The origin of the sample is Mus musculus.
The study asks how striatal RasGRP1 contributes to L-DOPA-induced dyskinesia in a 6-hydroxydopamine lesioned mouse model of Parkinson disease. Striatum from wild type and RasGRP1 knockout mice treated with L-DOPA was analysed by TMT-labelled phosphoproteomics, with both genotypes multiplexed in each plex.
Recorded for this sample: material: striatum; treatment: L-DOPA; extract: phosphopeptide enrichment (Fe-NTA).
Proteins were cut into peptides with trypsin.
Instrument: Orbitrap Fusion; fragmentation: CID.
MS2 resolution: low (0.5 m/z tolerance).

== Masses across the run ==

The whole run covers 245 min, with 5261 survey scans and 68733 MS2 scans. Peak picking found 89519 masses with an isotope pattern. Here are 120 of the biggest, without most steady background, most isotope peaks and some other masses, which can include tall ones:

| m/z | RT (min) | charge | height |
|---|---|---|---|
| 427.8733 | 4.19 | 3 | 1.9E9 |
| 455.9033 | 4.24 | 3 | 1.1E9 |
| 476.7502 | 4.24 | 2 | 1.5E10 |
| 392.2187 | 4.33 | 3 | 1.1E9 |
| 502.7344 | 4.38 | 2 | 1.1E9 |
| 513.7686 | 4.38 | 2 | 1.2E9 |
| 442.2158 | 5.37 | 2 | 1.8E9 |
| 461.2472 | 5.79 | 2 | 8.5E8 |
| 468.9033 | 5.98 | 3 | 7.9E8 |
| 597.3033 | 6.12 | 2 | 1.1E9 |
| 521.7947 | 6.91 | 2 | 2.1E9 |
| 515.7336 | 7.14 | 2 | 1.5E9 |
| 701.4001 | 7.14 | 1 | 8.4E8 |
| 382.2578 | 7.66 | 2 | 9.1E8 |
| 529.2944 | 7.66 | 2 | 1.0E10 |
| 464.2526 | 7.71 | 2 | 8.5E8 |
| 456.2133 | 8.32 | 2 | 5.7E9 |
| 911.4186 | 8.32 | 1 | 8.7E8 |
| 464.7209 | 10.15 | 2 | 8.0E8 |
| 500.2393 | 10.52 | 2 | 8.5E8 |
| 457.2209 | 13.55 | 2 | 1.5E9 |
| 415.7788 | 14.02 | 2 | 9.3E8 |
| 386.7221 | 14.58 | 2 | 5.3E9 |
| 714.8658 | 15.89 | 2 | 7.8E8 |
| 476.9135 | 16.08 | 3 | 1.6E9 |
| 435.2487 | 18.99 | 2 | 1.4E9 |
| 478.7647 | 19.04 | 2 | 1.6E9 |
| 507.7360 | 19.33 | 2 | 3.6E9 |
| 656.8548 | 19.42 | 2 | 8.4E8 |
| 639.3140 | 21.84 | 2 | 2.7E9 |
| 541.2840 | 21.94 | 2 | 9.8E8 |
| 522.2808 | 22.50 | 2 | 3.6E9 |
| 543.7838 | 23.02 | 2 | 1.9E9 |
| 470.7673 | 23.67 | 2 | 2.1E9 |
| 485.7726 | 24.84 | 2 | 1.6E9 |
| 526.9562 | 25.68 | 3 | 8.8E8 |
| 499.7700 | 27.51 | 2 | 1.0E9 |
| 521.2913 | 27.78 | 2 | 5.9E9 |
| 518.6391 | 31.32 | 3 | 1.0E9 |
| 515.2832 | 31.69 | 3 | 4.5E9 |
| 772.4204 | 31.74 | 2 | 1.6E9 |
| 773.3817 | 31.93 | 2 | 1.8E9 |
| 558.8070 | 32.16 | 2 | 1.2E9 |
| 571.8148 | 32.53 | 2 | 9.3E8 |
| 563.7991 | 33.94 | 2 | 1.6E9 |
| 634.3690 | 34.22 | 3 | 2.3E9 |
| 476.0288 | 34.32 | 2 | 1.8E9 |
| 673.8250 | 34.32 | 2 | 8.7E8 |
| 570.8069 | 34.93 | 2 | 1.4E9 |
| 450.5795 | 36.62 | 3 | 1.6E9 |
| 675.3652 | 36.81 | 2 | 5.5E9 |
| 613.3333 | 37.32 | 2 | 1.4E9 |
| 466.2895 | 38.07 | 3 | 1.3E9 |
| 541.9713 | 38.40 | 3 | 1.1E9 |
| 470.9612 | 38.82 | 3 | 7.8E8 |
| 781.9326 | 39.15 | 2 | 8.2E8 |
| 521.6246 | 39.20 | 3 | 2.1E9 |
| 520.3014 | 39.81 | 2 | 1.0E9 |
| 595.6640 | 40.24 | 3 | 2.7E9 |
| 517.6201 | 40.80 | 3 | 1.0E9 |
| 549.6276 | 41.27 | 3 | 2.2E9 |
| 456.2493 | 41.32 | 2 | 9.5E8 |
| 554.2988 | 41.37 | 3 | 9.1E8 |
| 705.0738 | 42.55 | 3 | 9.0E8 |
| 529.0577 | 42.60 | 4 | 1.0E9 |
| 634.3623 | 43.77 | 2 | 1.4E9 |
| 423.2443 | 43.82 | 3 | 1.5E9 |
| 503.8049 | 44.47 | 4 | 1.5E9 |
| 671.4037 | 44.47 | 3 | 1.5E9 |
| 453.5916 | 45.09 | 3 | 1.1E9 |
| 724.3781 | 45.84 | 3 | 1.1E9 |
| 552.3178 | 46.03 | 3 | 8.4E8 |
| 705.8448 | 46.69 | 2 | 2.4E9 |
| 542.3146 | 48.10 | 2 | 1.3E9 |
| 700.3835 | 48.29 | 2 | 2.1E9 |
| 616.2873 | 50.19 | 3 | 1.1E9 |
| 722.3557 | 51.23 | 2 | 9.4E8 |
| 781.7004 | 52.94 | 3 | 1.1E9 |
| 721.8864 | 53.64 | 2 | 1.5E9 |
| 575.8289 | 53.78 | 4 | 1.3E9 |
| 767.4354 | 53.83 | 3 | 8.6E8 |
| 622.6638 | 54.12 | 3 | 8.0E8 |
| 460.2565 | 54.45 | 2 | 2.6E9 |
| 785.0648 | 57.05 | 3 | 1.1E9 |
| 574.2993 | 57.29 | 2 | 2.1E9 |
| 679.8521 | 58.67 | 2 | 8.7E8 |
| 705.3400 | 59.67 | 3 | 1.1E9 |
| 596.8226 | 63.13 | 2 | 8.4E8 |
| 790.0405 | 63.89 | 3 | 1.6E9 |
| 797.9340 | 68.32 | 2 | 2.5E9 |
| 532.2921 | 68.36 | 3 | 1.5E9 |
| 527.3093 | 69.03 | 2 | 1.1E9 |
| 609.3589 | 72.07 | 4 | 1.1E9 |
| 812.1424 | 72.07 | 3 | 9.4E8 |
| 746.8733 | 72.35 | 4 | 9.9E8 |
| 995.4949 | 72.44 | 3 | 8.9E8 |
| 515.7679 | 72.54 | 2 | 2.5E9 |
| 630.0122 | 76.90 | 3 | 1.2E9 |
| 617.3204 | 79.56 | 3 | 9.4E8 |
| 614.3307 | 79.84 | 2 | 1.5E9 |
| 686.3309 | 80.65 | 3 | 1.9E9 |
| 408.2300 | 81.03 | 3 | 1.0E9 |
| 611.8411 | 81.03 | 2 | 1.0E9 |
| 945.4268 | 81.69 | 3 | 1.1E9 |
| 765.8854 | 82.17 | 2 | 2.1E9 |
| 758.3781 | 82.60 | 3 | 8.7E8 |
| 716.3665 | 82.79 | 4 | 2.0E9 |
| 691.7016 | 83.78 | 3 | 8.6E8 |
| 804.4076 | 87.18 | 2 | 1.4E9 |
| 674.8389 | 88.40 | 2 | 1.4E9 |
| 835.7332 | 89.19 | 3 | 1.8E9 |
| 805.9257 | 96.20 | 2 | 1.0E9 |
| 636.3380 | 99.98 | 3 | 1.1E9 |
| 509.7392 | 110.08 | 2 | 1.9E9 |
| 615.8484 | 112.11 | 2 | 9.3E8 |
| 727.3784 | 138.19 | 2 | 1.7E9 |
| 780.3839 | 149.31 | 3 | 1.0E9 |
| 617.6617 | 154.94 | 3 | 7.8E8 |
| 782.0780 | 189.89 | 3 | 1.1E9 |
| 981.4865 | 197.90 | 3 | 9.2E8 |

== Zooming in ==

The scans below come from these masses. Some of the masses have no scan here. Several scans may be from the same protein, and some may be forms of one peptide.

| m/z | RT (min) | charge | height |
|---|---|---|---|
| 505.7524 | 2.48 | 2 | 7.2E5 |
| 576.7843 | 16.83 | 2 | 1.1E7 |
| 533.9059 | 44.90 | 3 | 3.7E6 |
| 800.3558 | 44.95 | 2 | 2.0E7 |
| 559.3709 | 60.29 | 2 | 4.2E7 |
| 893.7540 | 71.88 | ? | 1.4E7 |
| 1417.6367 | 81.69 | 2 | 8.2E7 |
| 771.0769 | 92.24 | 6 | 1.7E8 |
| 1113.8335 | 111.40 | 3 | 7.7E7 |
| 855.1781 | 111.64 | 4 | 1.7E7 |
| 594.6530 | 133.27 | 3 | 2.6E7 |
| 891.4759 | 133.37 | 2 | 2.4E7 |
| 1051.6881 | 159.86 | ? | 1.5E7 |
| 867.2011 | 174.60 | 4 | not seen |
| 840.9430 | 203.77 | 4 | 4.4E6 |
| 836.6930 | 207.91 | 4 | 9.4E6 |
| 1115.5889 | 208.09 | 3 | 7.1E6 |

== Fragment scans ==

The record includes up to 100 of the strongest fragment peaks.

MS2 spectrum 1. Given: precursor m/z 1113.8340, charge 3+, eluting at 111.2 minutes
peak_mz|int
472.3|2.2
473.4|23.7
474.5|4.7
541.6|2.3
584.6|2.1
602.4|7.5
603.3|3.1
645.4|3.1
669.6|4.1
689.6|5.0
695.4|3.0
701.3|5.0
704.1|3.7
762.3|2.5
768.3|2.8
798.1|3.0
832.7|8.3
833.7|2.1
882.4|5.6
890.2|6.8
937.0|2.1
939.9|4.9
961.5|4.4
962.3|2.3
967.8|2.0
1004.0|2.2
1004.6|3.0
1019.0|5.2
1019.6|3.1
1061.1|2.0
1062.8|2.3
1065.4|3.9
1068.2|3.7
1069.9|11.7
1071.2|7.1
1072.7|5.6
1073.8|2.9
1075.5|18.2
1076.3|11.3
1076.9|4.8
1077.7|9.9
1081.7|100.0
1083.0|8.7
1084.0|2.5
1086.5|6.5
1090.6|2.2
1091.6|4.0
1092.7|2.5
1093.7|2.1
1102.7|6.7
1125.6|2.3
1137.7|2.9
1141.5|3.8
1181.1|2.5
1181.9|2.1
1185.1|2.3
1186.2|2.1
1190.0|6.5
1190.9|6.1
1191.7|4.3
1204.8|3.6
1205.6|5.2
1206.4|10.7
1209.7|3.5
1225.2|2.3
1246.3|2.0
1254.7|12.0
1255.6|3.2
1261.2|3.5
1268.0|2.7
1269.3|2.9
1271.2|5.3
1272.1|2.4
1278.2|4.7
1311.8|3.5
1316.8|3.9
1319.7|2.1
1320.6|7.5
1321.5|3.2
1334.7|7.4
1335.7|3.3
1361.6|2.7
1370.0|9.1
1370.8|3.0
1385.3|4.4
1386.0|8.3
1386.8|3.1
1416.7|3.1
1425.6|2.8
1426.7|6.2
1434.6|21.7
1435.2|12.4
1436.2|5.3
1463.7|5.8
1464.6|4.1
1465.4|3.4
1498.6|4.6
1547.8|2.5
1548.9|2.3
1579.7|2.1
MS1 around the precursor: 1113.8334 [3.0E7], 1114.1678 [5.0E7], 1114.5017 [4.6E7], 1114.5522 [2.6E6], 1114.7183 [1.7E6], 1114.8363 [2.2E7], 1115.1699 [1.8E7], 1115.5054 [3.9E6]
Ion assignments: 473.4: y2, 602.4: y3, 1090.6: y7, 1334.7: y9, 1463.7: y10, 1416.7: b10, 1254.7: b19++, 1370.0: b21++, 1434.6: b22++, 1019.0: b16-H3PO4++, 1271.2: b20-H3PO4++, 1385.3: b22-H3PO4++, 832.7: b13-H3PO4++ or y5, 474.5: y2 isotope, 1335.7: y9 isotope, 1464.6: y10 isotope
Top hit: (tmt)-ETQT(ph)PLATHQSEEDEEDEEMVEPK(tmt) - 50%; else (tmt)-ETQTPLATHQS(ph)EEDEEDEEMVEPK(tmt) - 20%; else (tmt)-ETQTPLAT(ph)HQSEEDEEDEEMVEPK(tmt) - 15%; else (tmt)-ET(ph)QTPLATHQSEEDEEDEEMVEPK(tmt) - 10%
The site of the modification is ambiguous.
From: Cytoplasmic dynein 1 intermediate chain 1 (Dync1i1, O88485)

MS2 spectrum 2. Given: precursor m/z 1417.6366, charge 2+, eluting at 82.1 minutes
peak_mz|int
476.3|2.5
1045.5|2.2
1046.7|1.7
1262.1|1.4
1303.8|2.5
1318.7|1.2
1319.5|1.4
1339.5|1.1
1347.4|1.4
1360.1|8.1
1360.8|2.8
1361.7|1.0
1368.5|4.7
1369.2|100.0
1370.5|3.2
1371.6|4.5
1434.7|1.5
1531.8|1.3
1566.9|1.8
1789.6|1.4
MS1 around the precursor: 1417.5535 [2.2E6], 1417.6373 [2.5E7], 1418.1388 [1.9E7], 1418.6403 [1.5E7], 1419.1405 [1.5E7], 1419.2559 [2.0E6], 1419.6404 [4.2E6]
Ion assignments: 476.3: y4, 1045.5: y7, 1303.8: y9, 1531.8: b11, 1318.7: b10-H3PO4, 1046.7: y7 isotope
Top hit: (tmt)-EGEEPTVYS(ph)DDEEPK(tmt)DETAR - 35%; else (tmt)-EGEEPT(ph)VYSDDEEPK(tmt)DETAR - 20%
The site of the modification is ambiguous.
From: Membrane-associated progesterone receptor component 1 (Pgrmc1, O55022), if the peptide is right

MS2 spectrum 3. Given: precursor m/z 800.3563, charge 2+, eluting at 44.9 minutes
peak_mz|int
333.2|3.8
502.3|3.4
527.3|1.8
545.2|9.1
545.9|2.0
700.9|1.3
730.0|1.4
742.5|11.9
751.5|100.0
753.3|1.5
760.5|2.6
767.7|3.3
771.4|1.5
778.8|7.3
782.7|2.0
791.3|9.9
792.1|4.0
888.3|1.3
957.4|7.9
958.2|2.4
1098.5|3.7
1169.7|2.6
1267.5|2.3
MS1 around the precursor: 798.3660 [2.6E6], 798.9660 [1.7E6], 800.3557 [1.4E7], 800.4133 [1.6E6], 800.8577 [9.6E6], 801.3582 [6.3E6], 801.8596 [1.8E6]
Ion assignments: 333.2: y3, 545.2: y5, 1098.5: y10, 502.3: b3, 888.3: b7, 1267.5: b10, 957.4: b8-H3PO4, 1169.7: b10-H3PO4, 751.5: p-H3PO4++, 791.3: p-H2O++, 958.2: b8-H3PO4 isotope
Top hit: (tmt)-NSAPASMS(ph)PDGTR - 85%
From: Dedicator of cytokinesis protein 4 (Dock4, P59764)

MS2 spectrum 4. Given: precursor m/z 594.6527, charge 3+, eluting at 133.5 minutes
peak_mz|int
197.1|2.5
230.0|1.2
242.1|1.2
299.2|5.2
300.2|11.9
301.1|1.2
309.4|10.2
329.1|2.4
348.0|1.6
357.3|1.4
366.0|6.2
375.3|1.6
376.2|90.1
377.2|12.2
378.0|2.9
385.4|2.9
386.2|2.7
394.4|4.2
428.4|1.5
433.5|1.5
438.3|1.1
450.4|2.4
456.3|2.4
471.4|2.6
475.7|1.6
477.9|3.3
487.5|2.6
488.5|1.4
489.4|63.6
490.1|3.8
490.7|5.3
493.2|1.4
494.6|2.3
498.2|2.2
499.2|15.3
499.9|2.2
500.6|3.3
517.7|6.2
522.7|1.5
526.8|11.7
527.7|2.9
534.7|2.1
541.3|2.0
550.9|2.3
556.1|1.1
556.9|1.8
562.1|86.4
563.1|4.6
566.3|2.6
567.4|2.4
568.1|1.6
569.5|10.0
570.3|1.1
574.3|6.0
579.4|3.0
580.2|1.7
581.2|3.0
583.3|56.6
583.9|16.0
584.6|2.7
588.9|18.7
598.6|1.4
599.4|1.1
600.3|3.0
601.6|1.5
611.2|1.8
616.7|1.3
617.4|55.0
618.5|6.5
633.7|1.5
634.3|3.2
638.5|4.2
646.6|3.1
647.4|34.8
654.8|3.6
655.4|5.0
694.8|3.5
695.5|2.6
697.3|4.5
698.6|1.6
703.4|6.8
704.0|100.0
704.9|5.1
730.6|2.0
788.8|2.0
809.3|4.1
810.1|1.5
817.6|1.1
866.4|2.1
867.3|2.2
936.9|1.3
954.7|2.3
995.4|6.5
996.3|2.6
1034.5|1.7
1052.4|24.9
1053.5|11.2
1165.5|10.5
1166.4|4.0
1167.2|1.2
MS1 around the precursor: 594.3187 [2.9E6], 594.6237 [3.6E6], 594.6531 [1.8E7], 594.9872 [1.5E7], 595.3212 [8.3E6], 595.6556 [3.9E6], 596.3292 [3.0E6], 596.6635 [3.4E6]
Ion assignments: 376.2: y1, 489.4: y2, 703.4: y10++, 562.1: b7++, 704.0: b10++, 588.9: p-H2O+++
Top hit: (tmt)-M(ox)LEEDMEVAIK(tmt) - 95%
From: Ras-related protein Rab-23 (Rab23, P35288)

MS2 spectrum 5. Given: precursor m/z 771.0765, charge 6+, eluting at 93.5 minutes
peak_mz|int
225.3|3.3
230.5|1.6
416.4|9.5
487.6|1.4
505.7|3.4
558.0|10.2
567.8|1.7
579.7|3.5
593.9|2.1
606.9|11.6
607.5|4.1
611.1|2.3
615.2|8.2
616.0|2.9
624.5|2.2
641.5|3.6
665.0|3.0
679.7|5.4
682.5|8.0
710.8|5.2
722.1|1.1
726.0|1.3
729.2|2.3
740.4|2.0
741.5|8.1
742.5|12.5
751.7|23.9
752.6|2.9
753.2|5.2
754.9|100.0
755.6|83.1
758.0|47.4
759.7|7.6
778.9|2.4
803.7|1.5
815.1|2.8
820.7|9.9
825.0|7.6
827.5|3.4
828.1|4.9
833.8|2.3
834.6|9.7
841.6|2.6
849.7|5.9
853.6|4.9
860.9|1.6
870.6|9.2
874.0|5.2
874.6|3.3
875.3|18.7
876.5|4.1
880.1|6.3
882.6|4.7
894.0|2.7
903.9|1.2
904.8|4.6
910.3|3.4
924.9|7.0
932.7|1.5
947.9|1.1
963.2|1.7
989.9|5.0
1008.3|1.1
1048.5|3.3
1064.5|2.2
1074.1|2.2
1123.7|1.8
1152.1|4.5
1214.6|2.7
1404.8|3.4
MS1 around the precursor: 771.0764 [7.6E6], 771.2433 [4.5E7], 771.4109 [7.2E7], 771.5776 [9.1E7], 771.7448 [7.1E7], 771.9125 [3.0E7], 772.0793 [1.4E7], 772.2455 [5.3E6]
Ion assignments: -
Top hit: unidentified

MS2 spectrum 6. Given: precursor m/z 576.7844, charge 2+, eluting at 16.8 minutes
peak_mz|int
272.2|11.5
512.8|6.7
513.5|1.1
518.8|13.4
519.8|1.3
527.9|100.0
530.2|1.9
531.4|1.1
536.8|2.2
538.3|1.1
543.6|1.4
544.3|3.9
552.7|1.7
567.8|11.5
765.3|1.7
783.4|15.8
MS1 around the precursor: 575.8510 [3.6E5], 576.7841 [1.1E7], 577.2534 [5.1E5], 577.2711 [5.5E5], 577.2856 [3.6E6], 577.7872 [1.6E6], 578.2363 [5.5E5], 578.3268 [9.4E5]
Ion assignments: 272.2: y2, 783.4: b7-H3PO4, 527.9: p-H3PO4++, 567.8: p-H2O++
Top hit: (tmt)-AAASPSS(ph)PR - 55%; else (tmt)-AAAS(ph)PSSPR - 25%; else (tmt)-AAASPS(ph)SPR - 10%
The site of the modification is ambiguous.
From: Kinase non-catalytic C-lobe domain-containing protein 1 (Kndc1, Q0KK55)

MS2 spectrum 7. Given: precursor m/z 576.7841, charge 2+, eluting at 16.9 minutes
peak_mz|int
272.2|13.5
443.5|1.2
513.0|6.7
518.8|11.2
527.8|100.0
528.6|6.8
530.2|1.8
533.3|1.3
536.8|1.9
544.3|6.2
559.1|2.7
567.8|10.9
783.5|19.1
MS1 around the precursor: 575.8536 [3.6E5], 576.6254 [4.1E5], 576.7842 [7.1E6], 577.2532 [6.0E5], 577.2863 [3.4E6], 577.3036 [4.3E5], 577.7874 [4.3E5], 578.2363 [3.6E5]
Ion assignments: 272.2: y2, 530.2: b4, 783.5: b7-H3PO4, 527.8: p-H3PO4++, 567.8: p-H2O++
Top hit: (tmt)-AAASPSS(ph)PR - 80%; else (tmt)-AAASPS(ph)SPR - 5%
The site of the modification is ambiguous.
From: Kinase non-catalytic C-lobe domain-containing protein 1 (Kndc1, Q0KK55)

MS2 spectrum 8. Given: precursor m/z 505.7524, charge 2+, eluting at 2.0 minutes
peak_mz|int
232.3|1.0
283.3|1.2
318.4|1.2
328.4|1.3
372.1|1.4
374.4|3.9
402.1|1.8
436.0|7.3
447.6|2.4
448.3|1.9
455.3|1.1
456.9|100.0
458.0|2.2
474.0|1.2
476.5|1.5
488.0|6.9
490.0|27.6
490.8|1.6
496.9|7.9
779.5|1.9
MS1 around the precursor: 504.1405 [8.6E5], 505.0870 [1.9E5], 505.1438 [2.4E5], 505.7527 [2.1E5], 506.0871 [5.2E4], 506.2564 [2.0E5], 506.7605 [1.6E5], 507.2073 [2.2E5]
Ion assignments: 490.0: y4, 496.9: p-H2O++
Top hit: (ac)-MLSFVDTR - 25%
From: Collagen alpha-2(I) chain (Col1a2, Q01149), if the peptide is right

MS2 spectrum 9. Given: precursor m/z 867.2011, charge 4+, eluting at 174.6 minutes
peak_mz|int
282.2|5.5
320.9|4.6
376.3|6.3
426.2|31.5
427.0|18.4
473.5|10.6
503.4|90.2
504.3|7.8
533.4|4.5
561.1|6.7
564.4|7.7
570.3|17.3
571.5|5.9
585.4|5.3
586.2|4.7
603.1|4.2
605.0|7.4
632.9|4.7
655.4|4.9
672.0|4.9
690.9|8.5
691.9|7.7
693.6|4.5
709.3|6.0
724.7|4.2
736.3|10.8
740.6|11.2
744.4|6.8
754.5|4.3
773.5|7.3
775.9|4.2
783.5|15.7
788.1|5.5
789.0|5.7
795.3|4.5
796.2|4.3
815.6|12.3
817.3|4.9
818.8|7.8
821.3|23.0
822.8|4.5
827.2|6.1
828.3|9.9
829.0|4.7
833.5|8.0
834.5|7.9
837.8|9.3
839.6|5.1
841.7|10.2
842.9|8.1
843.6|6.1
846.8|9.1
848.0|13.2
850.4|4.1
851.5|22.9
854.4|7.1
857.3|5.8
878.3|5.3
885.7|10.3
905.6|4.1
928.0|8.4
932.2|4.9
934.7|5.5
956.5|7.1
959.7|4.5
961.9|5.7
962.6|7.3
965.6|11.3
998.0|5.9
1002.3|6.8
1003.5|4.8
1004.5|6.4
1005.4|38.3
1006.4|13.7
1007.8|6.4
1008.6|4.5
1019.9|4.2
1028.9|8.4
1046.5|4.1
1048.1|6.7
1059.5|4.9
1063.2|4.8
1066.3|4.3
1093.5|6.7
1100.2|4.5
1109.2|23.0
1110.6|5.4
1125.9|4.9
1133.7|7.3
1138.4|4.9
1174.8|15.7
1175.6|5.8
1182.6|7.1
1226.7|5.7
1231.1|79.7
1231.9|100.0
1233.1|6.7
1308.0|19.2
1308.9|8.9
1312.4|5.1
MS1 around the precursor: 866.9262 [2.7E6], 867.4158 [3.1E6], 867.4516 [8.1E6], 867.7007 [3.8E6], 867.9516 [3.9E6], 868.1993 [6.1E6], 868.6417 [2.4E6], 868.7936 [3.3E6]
Ion assignments: 376.3: y1, 570.3: y3, 851.5: y6, 426.2: y6++, 1005.4: y8, 503.4: y8++, 1046.5: b5, 1109.2: b15++, 1174.8: b16++, 1231.1: b17++, 736.3: y5-H2O, 833.5: y6-H2O, 473.5: y2 or b2, 1308.0: b19++ or b20-H3PO4++, 1006.4: y8 isotope
Top hit: (tmt)-NESK(tmt)ETLFS(ph)PVSTEEMLPGPPSPPK(tmt) - 50%; else (tmt)-NESK(tmt)ETLFSPVS(ph)TEEMLPGPPSPPK(tmt) - 15%; else (tmt)-NESK(tmt)ETLFSPVST(ph)EEMLPGPPSPPK(tmt) - 10%; else (tmt)-NESK(tmt)ET(ph)LFSPVSTEEMLPGPPSPPK(tmt) - 10%
The site of the modification is ambiguous.
From: Solute carrier family 15 member 2 (Slc15a2, Q9ES07)

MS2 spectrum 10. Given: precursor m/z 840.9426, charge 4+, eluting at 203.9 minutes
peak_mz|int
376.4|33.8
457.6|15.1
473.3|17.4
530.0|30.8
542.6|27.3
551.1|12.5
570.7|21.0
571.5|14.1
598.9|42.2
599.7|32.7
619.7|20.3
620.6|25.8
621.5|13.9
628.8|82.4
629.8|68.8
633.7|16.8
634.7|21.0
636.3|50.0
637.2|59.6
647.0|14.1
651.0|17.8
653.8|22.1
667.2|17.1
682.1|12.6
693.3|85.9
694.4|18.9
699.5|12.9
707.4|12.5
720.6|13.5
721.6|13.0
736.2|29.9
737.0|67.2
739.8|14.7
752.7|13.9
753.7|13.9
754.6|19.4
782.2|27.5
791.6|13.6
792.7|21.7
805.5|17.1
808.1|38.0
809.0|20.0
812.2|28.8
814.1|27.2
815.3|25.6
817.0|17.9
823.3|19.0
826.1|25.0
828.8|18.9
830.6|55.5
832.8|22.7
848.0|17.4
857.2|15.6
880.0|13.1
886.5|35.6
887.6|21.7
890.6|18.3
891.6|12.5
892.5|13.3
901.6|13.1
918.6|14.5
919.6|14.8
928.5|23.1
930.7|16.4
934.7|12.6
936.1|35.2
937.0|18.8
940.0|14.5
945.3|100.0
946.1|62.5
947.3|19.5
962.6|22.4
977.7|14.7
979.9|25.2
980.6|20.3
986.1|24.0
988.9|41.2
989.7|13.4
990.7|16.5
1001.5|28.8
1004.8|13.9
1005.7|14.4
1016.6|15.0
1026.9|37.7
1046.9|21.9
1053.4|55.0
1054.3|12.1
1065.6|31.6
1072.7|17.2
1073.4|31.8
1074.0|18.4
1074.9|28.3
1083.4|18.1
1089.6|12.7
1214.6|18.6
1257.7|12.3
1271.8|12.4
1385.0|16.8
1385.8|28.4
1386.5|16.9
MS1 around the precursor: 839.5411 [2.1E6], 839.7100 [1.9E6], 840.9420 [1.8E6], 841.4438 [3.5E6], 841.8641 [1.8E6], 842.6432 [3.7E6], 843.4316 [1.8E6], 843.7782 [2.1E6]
Ion assignments: 376.4: y1, 530.0: y7++, 628.8: y9++, 945.3: y15++, 988.9: y16++, 1073.4: y18++, 1386.5: y24++, 886.5: b6, 1214.6: b9, 1271.8: b10, 1257.7: y10-H3PO4, 887.6: b6 isotope
Top hit: (tmt)-ETEALLQSIGISPEPPLVPTPM(ox)S(ph)PSSK(tmt) via the M+1 peak - 40%; else (tmt)-ETEALLQSIGISPEPPLVPT(ph)PM(ox)SPSSK(tmt) via the M+1 peak - 5%; else (tmt)-ETEALLQSIGISPEPPLVPTPM(ox)SPSS(ph)K(tmt) via the M+1 peak - 5%
The site of the modification is ambiguous.
From: Cytoplasmic dynein 1 intermediate chain 1 (Dync1i1, O88485), if the peptide is right

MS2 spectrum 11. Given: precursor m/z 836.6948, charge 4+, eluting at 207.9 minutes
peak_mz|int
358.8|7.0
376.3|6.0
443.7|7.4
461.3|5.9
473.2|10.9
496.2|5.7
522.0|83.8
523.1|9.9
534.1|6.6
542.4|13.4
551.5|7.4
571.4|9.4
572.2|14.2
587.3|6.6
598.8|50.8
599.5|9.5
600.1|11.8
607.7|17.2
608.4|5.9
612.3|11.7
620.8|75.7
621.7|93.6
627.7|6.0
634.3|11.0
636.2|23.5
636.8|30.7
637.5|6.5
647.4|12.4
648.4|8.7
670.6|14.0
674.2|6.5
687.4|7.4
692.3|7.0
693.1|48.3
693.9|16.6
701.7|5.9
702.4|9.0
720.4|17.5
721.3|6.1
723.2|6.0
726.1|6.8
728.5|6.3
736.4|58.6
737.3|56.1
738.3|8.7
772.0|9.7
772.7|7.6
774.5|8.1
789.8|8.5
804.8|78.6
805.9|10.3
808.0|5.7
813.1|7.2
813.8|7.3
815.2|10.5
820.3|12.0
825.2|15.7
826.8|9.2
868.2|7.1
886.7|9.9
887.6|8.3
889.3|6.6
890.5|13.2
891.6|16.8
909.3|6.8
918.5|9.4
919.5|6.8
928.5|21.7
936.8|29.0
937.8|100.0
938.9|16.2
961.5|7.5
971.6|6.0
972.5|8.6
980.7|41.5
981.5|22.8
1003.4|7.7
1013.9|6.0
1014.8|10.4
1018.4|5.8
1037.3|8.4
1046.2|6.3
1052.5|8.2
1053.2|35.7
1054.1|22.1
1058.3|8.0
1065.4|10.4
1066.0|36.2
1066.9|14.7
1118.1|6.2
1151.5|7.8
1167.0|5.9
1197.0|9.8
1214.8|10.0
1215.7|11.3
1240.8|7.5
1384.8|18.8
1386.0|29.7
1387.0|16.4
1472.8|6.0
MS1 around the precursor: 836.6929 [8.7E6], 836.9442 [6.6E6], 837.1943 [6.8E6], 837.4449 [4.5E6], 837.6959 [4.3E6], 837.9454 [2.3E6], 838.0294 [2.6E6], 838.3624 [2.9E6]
Ion assignments: 376.3: y1, 647.4: y4, 522.0: y7++, 1240.8: y9, 620.8: y9++, 670.6: y10++, 936.8: y15++, 980.7: y16++, 1037.3: y17++, 1066.0: y18++, 886.7: b6, 1214.8: b9, 1384.8: b11, 693.1: b11++, 736.4: b12++, 1052.5: b18++, 358.8: y5-H3PO4++, 473.2: y6++ or y7-H3PO4++
Top hit: (tmt)-ETEALLQSIGISPEPPLVPTPMS(ph)PSSK(tmt) - 95%
From: Cytoplasmic dynein 1 intermediate chain 1 (Dync1i1, O88485)

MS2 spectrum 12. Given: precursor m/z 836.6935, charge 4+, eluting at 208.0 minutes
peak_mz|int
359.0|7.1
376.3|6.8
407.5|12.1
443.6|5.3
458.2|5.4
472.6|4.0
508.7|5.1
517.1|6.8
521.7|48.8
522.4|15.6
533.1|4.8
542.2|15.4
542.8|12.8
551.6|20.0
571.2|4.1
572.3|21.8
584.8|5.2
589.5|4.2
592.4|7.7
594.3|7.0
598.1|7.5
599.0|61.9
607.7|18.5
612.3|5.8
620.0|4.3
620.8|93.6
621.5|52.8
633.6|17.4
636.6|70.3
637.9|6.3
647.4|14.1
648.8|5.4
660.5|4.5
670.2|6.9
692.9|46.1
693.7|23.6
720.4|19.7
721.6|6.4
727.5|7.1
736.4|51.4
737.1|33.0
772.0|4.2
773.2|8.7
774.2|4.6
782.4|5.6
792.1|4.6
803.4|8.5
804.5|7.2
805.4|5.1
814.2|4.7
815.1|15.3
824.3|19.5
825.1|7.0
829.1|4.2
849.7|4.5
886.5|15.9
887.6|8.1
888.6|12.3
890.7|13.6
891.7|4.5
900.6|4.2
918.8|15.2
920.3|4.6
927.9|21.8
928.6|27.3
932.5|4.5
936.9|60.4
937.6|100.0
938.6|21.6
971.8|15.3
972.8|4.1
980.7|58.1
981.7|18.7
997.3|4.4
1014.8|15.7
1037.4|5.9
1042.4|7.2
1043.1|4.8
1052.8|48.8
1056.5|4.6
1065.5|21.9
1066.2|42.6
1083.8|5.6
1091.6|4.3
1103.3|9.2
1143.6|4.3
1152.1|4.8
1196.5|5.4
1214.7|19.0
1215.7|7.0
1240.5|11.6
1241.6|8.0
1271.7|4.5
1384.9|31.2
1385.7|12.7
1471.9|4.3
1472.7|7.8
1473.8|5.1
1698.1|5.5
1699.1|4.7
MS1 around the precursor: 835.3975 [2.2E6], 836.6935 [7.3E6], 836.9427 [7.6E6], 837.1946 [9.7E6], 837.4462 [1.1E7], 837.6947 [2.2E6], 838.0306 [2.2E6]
The same precursor as scan 11 and at about the same time. Recurring here: that scan's b18++, y1, y4, y7++, y9, y9++, y15++ and y16++.
Ion assignments: 376.3: y1, 647.4: y4, 1042.4: y7, 521.7: y7++, 1143.6: y8, 1240.5: y9, 620.8: y9++, 824.3: y13++, 888.6: y14++, 936.9: y15++, 980.7: y16++, 1065.5: y18++, 589.5: b3, 660.5: b4, 773.2: b5, 886.5: b6, 1014.8: b7, 551.6: b8++, 1214.7: b9, 1271.7: b10, 636.6: b10++, 1384.9: b11, 692.9: b11++, 1471.9: b12, 736.4: b12++, 1698.1: b14, 1052.8: b18++, 815.1: y13-H2O++, 774.2: b5 isotope, 887.6: b6 isotope, 1215.7: b9 isotope, 1385.7: b11 isotope, 1699.1: b14 isotope
Top hit: (tmt)-ETEALLQSIGISPEPPLVPTPMS(ph)PSSK(tmt) - 70%; else (tmt)-ETEALLQSIGISPEPPLVPTPMSPSS(ph)K(tmt) - 20%; else (tmt)-ETEALLQSIGISPEPPLVPTPMSPS(ph)SK(tmt) - 5%
The site of the modification is ambiguous.
From: Cytoplasmic dynein 1 intermediate chain 1 (Dync1i1, O88485)

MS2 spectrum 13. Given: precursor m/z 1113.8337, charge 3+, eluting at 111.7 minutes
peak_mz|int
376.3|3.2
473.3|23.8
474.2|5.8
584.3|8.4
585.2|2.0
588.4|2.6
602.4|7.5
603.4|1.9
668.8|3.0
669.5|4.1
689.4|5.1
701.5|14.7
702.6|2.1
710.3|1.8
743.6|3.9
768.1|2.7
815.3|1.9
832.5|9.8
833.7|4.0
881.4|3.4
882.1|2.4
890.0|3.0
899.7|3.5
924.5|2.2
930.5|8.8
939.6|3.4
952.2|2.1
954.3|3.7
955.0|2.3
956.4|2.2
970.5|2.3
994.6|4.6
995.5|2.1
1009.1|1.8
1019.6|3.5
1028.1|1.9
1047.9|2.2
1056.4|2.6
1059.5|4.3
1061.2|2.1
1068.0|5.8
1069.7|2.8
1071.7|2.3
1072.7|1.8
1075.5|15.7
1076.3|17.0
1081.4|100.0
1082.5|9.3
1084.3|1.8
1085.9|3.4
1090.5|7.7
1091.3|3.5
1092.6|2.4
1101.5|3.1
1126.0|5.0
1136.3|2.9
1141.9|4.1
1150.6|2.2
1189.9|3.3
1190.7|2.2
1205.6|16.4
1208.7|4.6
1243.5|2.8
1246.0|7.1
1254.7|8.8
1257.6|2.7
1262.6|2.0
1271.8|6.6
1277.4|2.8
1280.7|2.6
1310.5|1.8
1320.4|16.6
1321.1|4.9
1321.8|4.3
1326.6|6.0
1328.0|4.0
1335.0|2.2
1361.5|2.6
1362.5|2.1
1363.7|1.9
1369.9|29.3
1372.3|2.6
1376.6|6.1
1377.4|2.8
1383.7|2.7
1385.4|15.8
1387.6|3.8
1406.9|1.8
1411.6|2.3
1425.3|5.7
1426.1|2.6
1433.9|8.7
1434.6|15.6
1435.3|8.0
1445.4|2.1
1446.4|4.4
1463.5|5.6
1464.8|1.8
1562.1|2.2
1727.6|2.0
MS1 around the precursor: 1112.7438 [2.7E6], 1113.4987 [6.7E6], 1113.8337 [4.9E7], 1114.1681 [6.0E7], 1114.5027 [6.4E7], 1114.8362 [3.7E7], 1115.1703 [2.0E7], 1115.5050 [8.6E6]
Ion assignments: 376.3: y1, 473.3: y2, 602.4: y3, 701.5: y4, 832.5: y5, 1090.5: y7, 1205.6: y8, 1376.6: y21++, 588.4: b3, 689.4: b4, 970.5: b7, 1071.7: b8, 1208.7: b9, 1068.0: b16++, 1254.7: b19++, 1369.9: b21++, 584.3: y3-H2O, 768.1: b12-H3PO4++, 890.0: b14-H3PO4++, 1076.3: b17-H3PO4++, 1385.4: b22-H3PO4++, 1320.4: b20++ or b21-H3PO4++, 1433.9: b23-H3PO4++ or b22++, 1081.4: p-H3PO4+++, 474.2: y2 isotope, 585.2: y3-H2O isotope, 603.4: y3 isotope, 702.6: y4 isotope, 833.7: y5 isotope, 1072.7: b8 isotope, 1091.3: y7 isotope
Top hit: (tmt)-ETQTPLATHQS(ph)EEDEEDEEMVEPK(tmt) - 99%
From: Cytoplasmic dynein 1 intermediate chain 1 (Dync1i1, O88485)

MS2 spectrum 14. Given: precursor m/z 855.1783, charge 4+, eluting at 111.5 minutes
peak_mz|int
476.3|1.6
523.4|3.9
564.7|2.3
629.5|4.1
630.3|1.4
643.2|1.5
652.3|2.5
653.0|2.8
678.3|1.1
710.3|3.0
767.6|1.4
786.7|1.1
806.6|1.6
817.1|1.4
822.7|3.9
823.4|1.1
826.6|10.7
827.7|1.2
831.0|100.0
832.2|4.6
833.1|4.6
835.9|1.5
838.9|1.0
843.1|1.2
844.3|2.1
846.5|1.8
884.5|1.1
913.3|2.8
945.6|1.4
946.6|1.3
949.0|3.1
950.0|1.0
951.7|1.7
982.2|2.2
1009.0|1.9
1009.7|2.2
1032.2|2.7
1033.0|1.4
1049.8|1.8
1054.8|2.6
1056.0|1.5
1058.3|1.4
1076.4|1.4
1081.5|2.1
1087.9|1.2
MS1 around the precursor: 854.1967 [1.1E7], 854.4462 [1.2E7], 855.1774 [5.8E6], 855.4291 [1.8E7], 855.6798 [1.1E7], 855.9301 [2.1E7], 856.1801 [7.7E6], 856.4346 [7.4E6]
Ion assignments: 523.4: y7++, 652.3: y9++, 629.5: b7++, 949.0: b19-H3PO4+++, 831.0: p-H3PO4++++
Top hit: (tmt)-LLK(tmt)EGEEPTVYS(ph)DDEEPK(tmt)DETAR - 65%; else (tmt)-LLK(tmt)EGEEPT(ph)VYSDDEEPK(tmt)DETAR - 20%; else (tmt)-LLK(tmt)EGEEPTVY(ph)SDDEEPK(tmt)DETAR - 10%
The site of the modification is ambiguous.
From: Membrane-associated progesterone receptor component 1 (Pgrmc1, O55022)

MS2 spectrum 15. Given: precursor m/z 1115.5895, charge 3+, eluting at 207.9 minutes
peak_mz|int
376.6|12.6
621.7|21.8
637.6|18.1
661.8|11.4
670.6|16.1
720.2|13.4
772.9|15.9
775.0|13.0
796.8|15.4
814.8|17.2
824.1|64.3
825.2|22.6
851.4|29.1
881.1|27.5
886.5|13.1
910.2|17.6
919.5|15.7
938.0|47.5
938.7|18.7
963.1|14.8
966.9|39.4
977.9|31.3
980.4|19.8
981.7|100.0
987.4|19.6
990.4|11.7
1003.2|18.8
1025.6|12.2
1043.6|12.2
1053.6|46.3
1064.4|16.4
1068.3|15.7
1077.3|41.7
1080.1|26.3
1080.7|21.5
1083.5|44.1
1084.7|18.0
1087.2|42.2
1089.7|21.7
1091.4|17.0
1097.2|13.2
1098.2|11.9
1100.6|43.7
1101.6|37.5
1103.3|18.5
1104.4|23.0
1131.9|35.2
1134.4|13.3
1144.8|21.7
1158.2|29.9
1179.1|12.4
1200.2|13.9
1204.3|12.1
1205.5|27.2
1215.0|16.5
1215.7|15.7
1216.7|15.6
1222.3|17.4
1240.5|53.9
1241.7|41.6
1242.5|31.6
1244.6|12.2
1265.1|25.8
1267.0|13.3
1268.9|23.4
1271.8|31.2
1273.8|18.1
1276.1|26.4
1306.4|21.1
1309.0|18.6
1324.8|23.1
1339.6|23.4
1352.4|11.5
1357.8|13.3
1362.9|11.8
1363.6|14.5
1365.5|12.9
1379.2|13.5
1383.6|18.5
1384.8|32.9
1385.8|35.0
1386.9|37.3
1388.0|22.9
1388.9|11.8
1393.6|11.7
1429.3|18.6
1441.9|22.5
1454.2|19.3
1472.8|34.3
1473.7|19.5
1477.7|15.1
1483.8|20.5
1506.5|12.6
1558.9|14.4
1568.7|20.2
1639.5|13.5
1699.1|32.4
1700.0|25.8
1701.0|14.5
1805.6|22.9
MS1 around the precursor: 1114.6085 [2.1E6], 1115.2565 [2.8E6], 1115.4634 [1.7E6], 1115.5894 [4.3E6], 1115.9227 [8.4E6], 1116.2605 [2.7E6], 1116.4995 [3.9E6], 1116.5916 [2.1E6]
Ion assignments: 1240.5: y9, 1339.6: y10, 670.6: y10++, 824.1: y13++, 980.4: y16++, 886.5: b6, 1271.8: b10, 1384.8: b11, 1568.7: b13, 1003.2: b17++, 1200.2: b21++, 1025.6: y7-NH3, 1241.7: y9 isotope, 1385.8: b11 isotope
Top hit: (tmt)-ETEALLQSIGISPEPPLVPTPMS(ph)PSSK(tmt) via the M+1 peak - 60%; else (tmt)-ETEALLQSIGISPEPPLVPTPMSPSS(ph)K(tmt) via the M+1 peak - 10%; else (tmt)-ETEALLQSIGISPEPPLVPTPMSPS(ph)SK(tmt) via the M+1 peak - 10%
The site of the modification is ambiguous.
From: Cytoplasmic dynein 1 intermediate chain 1 (Dync1i1, O88485), if the peptide is right

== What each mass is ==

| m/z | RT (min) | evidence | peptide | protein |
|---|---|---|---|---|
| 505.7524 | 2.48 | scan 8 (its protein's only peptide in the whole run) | (ac)-MLSFVDTR (only a guess) | Col1a2, if the peptide is right (rests on one peptide) |
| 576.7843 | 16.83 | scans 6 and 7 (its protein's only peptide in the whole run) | (tmt)-AAASPSS(ph)PR (site uncertain) | Kndc1 (rests on one peptide) |
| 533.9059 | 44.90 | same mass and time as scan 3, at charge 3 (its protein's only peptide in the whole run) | (tmt)-NSAPASMS(ph)PDGTR | Dock4 (rests on one peptide) |
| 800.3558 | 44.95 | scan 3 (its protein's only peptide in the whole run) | (tmt)-NSAPASMS(ph)PDGTR | Dock4 (rests on one peptide) |
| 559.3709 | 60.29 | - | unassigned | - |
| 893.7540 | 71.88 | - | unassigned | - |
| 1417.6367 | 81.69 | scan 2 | (tmt)-EGEEPTVYS(ph)DDEEPK(tmt)DETAR (only a guess) | Pgrmc1, if the peptide is right |
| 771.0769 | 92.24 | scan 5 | unassigned | - |
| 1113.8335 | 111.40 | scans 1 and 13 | (tmt)-ETQTPLATHQS(ph)EEDEEDEEMVEPK(tmt) | Dync1i1 |
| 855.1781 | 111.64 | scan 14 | (tmt)-LLK(tmt)EGEEPTVYS(ph)DDEEPK(tmt)DETAR (site uncertain) | Pgrmc1 |
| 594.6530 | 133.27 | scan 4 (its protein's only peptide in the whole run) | (tmt)-M(ox)LEEDMEVAIK(tmt) | Rab23 (rests on one peptide) |
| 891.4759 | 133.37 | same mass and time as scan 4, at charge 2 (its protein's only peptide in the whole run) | (tmt)-M(ox)LEEDMEVAIK(tmt) | Rab23 (rests on one peptide) |
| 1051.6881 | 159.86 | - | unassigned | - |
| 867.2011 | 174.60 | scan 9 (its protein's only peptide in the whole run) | (tmt)-NESK(tmt)ETLFS(ph)PVSTEEMLPGPPSPPK(tmt) (site uncertain) | Slc15a2 (rests on one peptide) |
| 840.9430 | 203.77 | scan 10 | (tmt)-ETEALLQSIGISPEPPLVPTPM(ox)S(ph)PSSK(tmt) via the M+1 peak (only a guess) | Dync1i1, if the peptide is right |
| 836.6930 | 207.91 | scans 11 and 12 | (tmt)-ETEALLQSIGISPEPPLVPTPMS(ph)PSSK(tmt) | Dync1i1 |
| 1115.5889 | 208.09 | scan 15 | (tmt)-ETEALLQSIGISPEPPLVPTPMS(ph)PSSK(tmt) via the M+1 peak (uncertain) | Dync1i1, if the peptide is right |

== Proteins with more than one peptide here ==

- Scans 1, 11, 12 and 13: 2 peptides of Cytoplasmic dynein 1 intermediate chain 1 (Dync1i1, O88485). These scans cover residues 58-84 and 152-175 of its 628 residues. Scans 10 and 15 may belong here too.